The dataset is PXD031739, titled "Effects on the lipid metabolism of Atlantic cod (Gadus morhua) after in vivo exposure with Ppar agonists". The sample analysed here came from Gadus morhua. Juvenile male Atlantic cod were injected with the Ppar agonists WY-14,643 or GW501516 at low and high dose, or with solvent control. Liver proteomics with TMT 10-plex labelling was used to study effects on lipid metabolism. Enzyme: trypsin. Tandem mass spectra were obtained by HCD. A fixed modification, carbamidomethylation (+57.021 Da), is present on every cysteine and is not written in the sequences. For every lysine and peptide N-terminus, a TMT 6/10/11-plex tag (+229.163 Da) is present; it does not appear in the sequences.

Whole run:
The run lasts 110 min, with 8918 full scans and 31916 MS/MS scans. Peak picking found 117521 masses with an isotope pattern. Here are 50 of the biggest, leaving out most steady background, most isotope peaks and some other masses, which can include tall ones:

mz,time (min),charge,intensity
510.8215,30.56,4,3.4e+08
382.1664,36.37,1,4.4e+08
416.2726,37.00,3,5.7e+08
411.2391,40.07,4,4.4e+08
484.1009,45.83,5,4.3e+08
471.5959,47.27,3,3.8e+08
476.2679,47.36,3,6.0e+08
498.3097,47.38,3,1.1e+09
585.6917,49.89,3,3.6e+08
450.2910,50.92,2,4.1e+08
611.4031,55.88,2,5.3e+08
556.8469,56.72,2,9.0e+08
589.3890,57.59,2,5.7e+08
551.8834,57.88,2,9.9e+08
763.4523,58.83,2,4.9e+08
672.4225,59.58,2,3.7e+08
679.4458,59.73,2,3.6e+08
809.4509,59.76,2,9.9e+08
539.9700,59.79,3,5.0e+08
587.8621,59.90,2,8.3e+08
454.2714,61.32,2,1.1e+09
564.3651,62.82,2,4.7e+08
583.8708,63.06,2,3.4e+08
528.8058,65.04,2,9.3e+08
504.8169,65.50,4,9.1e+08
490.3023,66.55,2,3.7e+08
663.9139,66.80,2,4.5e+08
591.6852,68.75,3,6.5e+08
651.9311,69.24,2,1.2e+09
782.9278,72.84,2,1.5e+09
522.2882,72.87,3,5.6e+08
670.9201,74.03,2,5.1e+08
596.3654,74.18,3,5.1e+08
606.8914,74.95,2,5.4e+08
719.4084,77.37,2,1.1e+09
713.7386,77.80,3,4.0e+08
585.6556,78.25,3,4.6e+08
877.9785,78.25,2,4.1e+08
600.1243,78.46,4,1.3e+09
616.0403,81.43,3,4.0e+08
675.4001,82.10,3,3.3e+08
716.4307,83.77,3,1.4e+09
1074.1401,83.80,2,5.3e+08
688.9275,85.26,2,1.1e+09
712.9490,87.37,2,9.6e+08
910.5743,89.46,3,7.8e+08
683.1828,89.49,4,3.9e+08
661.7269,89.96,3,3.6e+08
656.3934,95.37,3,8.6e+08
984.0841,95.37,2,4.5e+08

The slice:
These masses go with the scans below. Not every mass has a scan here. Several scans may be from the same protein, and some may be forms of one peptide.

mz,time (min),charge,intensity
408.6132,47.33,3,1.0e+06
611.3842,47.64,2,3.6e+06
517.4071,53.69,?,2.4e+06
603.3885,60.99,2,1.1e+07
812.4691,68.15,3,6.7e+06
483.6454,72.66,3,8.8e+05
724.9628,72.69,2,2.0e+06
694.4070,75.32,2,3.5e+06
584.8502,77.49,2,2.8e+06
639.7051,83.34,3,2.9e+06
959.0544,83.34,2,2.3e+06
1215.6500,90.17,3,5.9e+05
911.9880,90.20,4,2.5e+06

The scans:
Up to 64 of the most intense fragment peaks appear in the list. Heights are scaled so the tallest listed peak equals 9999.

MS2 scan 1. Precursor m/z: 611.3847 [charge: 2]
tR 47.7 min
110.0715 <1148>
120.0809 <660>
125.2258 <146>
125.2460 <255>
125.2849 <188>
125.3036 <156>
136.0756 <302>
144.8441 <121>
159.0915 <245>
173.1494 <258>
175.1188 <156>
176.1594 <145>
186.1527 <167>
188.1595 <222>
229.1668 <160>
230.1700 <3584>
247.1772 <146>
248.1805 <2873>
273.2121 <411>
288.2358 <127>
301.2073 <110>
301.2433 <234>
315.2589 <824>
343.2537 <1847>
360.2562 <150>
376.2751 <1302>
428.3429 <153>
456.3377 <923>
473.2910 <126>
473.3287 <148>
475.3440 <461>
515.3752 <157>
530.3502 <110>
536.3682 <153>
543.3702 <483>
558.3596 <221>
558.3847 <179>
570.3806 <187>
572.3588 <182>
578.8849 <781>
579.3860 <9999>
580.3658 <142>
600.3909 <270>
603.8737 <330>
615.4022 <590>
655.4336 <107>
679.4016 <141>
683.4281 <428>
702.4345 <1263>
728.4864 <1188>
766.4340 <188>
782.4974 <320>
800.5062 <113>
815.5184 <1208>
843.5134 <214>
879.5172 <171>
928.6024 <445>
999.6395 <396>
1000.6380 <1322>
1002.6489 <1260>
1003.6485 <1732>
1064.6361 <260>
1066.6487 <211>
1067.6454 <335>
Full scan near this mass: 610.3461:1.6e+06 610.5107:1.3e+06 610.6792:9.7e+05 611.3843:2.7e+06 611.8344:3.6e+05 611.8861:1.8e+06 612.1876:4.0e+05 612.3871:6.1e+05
Annotated peaks: 230.17 -> whole tag; 315.26 -> a1; 343.25 -> b1; 376.28 -> y1; 428.34 -> a2; 456.34 -> b2; 475.34 -> y2; 515.38 -> a3; 543.37 -> b3; 558.38 -> y3-CH4SO; 579.39 -> prec-CH4SO 2+; 600.39 -> b4; 615.40 -> y4-CH4SO; 679.40 -> y4; 683.43 -> b5-CH4SO; 702.43 -> y5-CH4SO; 766.43 -> y5; 782.50 -> b6-CH4SO; 815.52 -> y6-CH4SO; 879.52 -> y6
Plausible peptides:
#1 LLSGM(+15.99)VK | 0.99

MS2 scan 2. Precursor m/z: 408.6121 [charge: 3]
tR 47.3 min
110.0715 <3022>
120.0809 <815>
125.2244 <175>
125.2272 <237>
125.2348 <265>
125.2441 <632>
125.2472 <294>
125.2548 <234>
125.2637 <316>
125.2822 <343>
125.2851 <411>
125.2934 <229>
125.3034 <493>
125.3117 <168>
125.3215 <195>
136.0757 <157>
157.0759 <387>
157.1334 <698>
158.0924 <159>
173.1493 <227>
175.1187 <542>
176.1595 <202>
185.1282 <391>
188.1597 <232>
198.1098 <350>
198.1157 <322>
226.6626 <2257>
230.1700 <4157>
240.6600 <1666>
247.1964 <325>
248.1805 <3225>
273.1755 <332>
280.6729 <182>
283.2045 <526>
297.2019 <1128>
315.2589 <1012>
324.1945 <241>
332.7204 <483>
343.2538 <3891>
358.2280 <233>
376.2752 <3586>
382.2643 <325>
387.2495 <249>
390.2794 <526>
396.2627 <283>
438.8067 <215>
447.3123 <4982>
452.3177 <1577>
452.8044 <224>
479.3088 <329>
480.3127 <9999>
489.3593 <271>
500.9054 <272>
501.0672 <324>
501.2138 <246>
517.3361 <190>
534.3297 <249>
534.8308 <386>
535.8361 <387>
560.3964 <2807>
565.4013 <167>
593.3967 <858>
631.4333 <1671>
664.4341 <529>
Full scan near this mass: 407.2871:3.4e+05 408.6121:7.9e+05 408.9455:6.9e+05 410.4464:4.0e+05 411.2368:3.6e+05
Annotated peaks: 110.07 -> immonium H; 157.13 -> internal LA-CO; 185.13 -> internal LA; 230.17 -> whole tag; 240.66 -> b2 2+; 297.20 -> b3 2+; 315.26 -> a1; 332.72 -> b4 2+; 343.25 -> b1; 376.28 -> y1; 447.31 -> y2; 452.32 -> a2; 480.31 -> b2; 560.40 -> y3; 565.40 -> a3; 593.40 -> b3; 631.43 -> y4; 664.43 -> b4
Plausible peptides:
#1 LHLALAK | 0.99

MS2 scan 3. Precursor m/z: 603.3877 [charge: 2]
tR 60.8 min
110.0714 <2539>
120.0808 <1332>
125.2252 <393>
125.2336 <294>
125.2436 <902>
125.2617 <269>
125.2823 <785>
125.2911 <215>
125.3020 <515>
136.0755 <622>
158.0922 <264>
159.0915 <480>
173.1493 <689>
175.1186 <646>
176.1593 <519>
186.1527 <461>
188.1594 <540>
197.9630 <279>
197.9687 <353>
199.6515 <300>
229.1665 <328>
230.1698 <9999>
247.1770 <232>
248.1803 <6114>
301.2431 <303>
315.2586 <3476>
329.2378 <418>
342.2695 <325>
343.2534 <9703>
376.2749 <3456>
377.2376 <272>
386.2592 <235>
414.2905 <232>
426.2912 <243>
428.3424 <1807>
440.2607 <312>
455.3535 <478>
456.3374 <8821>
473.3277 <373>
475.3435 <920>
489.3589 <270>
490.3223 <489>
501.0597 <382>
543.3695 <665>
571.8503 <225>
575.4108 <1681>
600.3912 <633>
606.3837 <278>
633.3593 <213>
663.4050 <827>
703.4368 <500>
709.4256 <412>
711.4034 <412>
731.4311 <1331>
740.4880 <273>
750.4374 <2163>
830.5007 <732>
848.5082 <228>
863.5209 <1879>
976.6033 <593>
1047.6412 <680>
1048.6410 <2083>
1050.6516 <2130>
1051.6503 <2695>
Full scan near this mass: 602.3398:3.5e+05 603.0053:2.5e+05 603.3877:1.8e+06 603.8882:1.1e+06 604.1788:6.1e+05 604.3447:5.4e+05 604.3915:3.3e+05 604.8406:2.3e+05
Compared with scan 1, this peptide measures about 15.99 Da lighter. Shared peaks include scan 1's b1, b2, b3, b4, y1 and y2. Shifted by that mass: that scan's y4 to 663.41, y5 to 750.44, y6 to 863.52.
Annotated peaks: 230.17 -> whole tag; 315.26 -> a1; 343.25 -> b1; 376.27 -> y1; 428.34 -> a2; 456.34 -> b2; 475.34 -> y2; 543.37 -> b3; 600.39 -> b4; 606.38 -> y3; 663.41 -> y4; 703.44 -> a5; 731.43 -> b5; 750.44 -> y5; 830.50 -> b6; 863.52 -> y6
Plausible peptides:
#1 LLSGMVK | 0.99

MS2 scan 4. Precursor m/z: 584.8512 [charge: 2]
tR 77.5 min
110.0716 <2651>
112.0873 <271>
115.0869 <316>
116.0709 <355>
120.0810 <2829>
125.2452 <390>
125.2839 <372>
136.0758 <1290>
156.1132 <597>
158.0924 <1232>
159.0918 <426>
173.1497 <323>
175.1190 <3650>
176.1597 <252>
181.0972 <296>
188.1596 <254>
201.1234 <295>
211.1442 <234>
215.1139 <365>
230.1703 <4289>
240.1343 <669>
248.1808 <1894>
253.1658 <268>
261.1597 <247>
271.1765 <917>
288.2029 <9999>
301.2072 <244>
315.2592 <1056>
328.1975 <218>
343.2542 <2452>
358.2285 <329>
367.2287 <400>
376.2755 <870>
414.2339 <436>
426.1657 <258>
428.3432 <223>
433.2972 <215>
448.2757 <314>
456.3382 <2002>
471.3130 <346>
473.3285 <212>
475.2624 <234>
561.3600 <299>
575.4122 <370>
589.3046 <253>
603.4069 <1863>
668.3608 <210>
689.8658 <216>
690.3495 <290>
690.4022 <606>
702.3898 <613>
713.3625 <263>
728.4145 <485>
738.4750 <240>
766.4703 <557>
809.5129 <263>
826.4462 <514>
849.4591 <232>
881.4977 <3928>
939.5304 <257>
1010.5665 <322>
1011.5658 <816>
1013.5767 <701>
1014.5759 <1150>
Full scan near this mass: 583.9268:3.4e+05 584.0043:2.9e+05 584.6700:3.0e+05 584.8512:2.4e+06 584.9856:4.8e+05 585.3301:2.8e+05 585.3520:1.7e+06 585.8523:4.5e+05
Annotated peaks: 112.09 -> immonium R-NH3; 120.08 -> immonium F; 136.08 -> immonium Y; 158.09 -> y1-NH3; 175.12 -> y1; 230.17 -> whole tag; 261.16 -> internal LF; 271.18 -> y2-NH3; 288.20 -> y2; 315.26 -> a1; 343.25 -> b1; 426.17 -> internal FYD; 428.34 -> a2; 456.34 -> b2; 575.41 -> a3; 603.41 -> b3; 713.36 -> y5; 738.48 -> a4; 766.47 -> b4; 826.45 -> y6; 881.50 -> b5
Plausible peptides:
#1 LLFYDLR | 0.95

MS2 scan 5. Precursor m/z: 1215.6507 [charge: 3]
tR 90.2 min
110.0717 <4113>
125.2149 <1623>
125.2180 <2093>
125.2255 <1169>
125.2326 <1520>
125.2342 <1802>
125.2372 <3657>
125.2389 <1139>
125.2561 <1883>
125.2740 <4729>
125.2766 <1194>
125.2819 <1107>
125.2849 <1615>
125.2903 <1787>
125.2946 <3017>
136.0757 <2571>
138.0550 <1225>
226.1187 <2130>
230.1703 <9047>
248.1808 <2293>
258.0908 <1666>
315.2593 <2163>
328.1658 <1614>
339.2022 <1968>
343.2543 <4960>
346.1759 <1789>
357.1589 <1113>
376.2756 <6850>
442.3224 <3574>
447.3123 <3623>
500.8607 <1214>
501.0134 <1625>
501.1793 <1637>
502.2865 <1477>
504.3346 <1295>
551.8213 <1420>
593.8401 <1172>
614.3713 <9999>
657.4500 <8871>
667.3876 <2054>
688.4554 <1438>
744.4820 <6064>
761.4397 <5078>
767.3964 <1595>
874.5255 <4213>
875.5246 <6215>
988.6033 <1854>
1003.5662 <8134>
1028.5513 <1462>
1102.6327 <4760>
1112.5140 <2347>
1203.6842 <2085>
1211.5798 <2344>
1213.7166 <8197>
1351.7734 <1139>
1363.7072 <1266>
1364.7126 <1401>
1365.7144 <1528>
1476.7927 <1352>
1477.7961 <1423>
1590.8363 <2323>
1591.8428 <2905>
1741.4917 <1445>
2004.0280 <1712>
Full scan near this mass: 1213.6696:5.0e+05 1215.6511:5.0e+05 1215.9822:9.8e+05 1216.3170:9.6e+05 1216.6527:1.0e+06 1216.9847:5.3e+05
Annotated peaks: 110.07 -> immonium H; 226.12 -> internal PQ; 230.17 -> whole tag; 315.26 -> a1; 328.17 -> internal PTF-H2O; 339.20 -> internal PQI; 343.25 -> b1; 346.18 -> internal PTF; 376.28 -> y1; 442.32 -> b2; 447.31 -> y2; 614.37 -> b4; 657.45 -> y4; 744.48 -> y5; 761.44 -> b5; 874.53 -> b6; 875.52 -> y6; 988.60 -> y7; 1003.57 -> b7; 1102.63 -> b8; 1203.68 -> b9; 1213.72 -> y9; 1363.71 -> b10; 1364.71 -> b10 13C; 1365.71 -> b10 13C2; 1476.79 -> b11; 1477.80 -> b11 13C; 1590.84 -> b12; 1591.84 -> b12 13C
Plausible peptides:
#1 LVGDFLEVTCINPTFIMDHPQIMSPLAK | 0.99

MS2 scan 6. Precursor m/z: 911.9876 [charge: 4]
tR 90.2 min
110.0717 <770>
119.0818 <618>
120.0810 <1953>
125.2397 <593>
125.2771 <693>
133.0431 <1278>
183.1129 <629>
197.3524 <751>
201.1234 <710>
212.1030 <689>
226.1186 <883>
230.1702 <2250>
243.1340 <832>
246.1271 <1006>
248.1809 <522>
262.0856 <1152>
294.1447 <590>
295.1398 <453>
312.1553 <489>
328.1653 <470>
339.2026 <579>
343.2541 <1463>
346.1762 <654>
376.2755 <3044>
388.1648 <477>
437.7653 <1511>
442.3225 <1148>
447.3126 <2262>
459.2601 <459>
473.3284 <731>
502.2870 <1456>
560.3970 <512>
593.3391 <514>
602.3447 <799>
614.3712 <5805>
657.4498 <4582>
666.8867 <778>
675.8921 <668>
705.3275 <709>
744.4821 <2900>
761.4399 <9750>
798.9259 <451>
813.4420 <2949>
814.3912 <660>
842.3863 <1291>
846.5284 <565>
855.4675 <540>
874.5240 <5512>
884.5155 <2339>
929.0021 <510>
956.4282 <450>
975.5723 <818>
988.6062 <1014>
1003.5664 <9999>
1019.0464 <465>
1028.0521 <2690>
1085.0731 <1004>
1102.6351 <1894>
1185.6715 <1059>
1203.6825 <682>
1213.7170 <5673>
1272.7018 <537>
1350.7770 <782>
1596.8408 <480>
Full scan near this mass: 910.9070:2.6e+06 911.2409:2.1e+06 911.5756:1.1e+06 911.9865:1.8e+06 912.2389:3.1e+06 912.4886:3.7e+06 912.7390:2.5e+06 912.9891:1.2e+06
The same neutral mass as scan 5, in a different charge state and at about the same time. Recurring here: that scan's b8, b9, y1, y2, y4, y5, y7 and y9.
Annotated peaks: 110.07 -> immonium H; 120.08 -> immonium F; 133.04 -> immonium C(cam); 183.11 -> internal VT-H2O; 201.12 -> internal VT; 212.10 -> internal NP; 226.12 -> internal PQ; 230.17 -> whole tag; 243.13 -> internal LE; 262.09 -> internal TC; 328.17 -> internal PTF-H2O; 339.20 -> internal PQI; 343.25 -> b1; 346.18 -> internal PTF; 376.28 -> y1; 388.16 -> internal CIN; 442.32 -> b2; 447.31 -> y2; 459.26 -> internal PTFI; 560.40 -> y3; 614.37 -> b4; 657.45 -> y4; 666.89 -> y10-H2O 2+; 675.89 -> y10 2+; 705.33 -> internal PTFIMD; 744.48 -> y5; 761.44 -> b5; 798.93 -> y12 2+; 846.53 -> a6; 855.47 -> y13 2+; 874.52 -> b6; 929.00 -> y14 2+; 975.57 -> a7; 988.61 -> y7; 1003.57 -> b7; 1019.05 -> y16-H2O 2+; 1028.05 -> y16 2+; 1085.07 -> y17 2+; 1102.64 -> b8; 1185.67 -> b9-H2O; 1203.68 -> b9; 1213.72 -> y9; 1350.78 -> y10; 1596.84 -> y12
Plausible peptides:
#1 LVGDFLEVTCINPTFIMDHPQIMSPLAK | 0.99

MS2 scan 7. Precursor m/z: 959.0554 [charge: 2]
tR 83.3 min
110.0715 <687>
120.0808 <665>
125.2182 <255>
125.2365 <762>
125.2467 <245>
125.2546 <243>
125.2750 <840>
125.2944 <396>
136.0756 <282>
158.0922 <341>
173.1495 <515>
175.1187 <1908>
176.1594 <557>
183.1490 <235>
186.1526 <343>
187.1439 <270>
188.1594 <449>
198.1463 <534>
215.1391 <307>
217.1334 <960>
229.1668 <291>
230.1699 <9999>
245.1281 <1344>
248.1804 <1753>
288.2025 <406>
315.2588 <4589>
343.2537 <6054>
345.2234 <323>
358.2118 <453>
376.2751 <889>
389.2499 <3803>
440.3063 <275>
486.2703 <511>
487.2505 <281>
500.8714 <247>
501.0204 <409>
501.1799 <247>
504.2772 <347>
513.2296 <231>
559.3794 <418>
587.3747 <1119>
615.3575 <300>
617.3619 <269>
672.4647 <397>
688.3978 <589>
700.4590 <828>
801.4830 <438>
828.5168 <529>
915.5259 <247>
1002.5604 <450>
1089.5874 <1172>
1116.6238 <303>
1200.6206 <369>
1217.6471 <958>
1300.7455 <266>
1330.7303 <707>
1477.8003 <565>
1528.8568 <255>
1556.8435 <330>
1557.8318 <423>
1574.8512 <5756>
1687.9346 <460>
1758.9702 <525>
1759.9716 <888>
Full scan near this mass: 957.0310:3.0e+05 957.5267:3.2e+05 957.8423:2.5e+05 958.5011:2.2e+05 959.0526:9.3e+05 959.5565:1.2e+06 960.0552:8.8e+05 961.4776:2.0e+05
Annotated peaks: 120.08 -> immonium F; 158.09 -> y1-NH3; 175.12 -> y1; 187.14 -> internal TL-CO; 215.14 -> internal TL; 217.13 -> internal PF-CO; 230.17 -> whole tag; 245.13 -> internal PF; 288.20 -> y2; 315.26 -> a1; 343.25 -> b1; 358.21 -> internal PFL; 389.25 -> y3; 440.31 -> b2; 486.27 -> y4-H2O; 487.25 -> y4-NH3; 504.28 -> y4; 559.38 -> a3; 587.37 -> b3; 617.36 -> y5; 672.46 -> a4; 688.40 -> y6; 700.46 -> b4; 801.48 -> y7; 828.52 -> b5; 915.53 -> y8; 1002.56 -> y9; 1089.59 -> y10; 1116.62 -> b8; 1200.62 -> y11-NH3; 1217.65 -> y11; 1300.75 -> b10; 1330.73 -> y12; 1477.80 -> y13; 1528.86 -> b12; 1556.84 -> y14-H2O; 1557.83 -> y14-NH3; 1574.85 -> y14
Plausible peptides:
#1 LPFLQSSNLALDTLR | 0.99

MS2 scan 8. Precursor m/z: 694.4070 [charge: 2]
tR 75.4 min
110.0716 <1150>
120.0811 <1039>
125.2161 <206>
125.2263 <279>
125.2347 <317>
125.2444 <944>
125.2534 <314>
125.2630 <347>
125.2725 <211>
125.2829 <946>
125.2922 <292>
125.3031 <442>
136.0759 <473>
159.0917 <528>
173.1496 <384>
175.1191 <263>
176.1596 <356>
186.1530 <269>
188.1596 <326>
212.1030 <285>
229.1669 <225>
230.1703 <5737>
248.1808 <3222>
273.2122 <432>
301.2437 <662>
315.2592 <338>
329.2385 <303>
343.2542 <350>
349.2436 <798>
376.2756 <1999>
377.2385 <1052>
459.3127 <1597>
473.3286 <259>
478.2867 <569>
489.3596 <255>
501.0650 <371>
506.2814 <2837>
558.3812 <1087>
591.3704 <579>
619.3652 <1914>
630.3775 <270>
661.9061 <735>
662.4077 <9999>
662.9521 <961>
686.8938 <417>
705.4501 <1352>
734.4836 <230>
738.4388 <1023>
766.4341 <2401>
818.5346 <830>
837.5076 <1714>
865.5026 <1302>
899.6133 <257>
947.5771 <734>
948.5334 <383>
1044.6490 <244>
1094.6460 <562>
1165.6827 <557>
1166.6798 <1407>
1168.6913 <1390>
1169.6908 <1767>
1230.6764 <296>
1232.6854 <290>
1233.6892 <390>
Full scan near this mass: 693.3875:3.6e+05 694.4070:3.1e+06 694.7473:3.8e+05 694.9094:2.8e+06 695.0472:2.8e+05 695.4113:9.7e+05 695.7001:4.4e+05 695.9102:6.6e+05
Annotated peaks: 120.08 -> immonium F; 230.17 -> whole tag; 349.24 -> a1; 376.28 -> y1; 377.24 -> b1; 459.31 -> y2-CH4SO; 478.29 -> a2; 506.28 -> b2; 558.38 -> y3-CH4SO; 591.37 -> a3; 619.37 -> b3; 662.41 -> prec-CH4SO 2+; 705.45 -> y4-CH4SO; 738.44 -> a4; 766.43 -> b4; 818.53 -> y5-CH4SO; 837.51 -> a5; 865.50 -> b5; 947.58 -> y6-CH4SO; 948.53 -> b6-CH4SO
Plausible peptides:
#1 FELFVM(+15.99)K | 0.99

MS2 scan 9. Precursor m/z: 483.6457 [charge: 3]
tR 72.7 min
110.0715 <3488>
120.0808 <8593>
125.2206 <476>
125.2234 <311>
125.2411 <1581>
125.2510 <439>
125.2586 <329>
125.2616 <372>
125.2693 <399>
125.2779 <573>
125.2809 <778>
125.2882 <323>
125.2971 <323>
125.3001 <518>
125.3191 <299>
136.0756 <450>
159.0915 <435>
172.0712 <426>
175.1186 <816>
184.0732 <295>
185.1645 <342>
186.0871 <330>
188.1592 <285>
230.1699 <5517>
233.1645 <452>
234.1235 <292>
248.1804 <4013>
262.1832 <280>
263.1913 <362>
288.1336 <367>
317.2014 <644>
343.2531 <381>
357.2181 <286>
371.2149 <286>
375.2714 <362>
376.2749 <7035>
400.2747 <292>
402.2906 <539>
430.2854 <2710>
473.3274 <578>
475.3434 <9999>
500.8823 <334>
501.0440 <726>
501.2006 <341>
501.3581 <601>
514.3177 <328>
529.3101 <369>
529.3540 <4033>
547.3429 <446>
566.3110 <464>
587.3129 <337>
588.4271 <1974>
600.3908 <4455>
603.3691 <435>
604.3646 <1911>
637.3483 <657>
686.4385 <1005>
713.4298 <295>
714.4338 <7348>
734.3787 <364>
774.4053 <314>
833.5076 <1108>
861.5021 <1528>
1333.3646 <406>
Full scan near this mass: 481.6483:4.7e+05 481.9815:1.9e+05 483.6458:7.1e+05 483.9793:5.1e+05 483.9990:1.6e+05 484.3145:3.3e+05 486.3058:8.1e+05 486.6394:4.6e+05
Annotated peaks: 120.08 -> immonium F; 186.09 -> internal AN; 230.17 -> whole tag; 317.20 -> b1; 376.27 -> y1; 402.29 -> a2; 430.29 -> b2; 475.34 -> y2; 501.36 -> a3; 529.35 -> b3; 588.43 -> y3; 600.39 -> b4; 686.44 -> a5; 714.43 -> b5; 833.51 -> a6; 861.50 -> b6
Plausible peptides:
#1 SIVANFIVK | 0.85
#2 SLVANFIVK | 0.10

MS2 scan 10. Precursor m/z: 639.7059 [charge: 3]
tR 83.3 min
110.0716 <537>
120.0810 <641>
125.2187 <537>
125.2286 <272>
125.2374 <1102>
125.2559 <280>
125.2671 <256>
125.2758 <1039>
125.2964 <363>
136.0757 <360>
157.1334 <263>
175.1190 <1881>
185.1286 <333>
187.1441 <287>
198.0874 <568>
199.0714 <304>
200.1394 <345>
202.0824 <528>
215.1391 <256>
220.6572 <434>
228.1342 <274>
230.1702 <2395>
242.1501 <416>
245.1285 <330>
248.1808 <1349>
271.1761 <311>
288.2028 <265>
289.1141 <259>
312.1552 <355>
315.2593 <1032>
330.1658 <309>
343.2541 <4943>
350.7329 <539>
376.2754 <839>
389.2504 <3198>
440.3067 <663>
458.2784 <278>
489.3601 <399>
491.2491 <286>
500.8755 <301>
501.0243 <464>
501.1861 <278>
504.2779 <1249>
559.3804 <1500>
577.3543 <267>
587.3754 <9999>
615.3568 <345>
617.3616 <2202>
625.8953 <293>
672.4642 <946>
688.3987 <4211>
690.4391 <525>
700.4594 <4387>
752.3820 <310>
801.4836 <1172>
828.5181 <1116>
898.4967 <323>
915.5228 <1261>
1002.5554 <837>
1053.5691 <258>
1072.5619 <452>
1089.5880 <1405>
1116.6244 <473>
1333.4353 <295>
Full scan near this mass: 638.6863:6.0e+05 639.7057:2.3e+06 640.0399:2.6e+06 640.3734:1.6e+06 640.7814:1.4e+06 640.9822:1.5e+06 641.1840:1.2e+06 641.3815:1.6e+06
Same neutral mass as scan 7, in a different charge state and at about the same time. Recurring here: that scan's y3, y4, y5, y6, y7, y8, y9 and y10.
Annotated peaks: 120.08 -> immonium F; 157.13 -> internal LA-CO; 175.12 -> y1; 185.13 -> internal LA; 187.14 -> internal TL-CO; 200.14 -> internal NL-CO; 202.08 -> internal SN; 215.14 -> internal TL; 228.13 -> internal NL; 230.17 -> whole tag; 242.15 -> internal LQ; 245.13 -> internal PF; 271.18 -> y2-NH3; 288.20 -> y2; 289.11 -> internal SSN; 312.16 -> internal LDT-H2O; 315.26 -> a1; 330.17 -> internal LDT; 343.25 -> b1; 389.25 -> y3; 440.31 -> b2; 504.28 -> y4; 559.38 -> a3; 587.38 -> b3; 617.36 -> y5; 672.46 -> a4; 688.40 -> y6; 700.46 -> b4; 801.48 -> y7; 828.52 -> b5; 898.50 -> y8-NH3; 915.52 -> y8; 1002.56 -> y9; 1072.56 -> y10-NH3; 1089.59 -> y10; 1116.62 -> b8
Plausible peptides:
#1 LPFLQSSNLALDTLR | 0.99

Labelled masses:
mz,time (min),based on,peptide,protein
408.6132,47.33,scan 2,LHLALAK,PDS5A
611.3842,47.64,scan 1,LLSGM(+15.99)VK,kars1
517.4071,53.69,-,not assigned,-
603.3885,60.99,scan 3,LLSGMVK,kars1
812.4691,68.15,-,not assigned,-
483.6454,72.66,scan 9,SIVANFIVK,PDS5A
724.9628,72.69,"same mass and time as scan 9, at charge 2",SIVANFIVK,PDS5A
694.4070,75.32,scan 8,FELFVM(+15.99)K,kars1
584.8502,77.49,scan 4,LLFYDLR,kars1
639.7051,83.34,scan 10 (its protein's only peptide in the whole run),LPFLQSSNLALDTLR,pomp (rests on one peptide)
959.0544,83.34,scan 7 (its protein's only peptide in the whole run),LPFLQSSNLALDTLR,pomp (rests on one peptide)
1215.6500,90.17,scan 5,LVGDFLEVTCINPTFIMDHPQIMSPLAK,kars1
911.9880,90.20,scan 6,LVGDFLEVTCINPTFIMDHPQIMSPLAK,kars1

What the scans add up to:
- Scans 1, 3, 4, 5, 6 and 8: 4 peptides of Lysine--tRNA ligase (kars1, A0A8C5B6I7). These scans cover residues 164-170, 379-385, 469-496 and 508-514 of its 611 residues.
- Scans 2 and 9: 2 peptides of PDS5 cohesin associated factor A (PDS5A, A0A8C5C8E4). These scans cover residues 757-765 and 896-902 of its 1318 residues.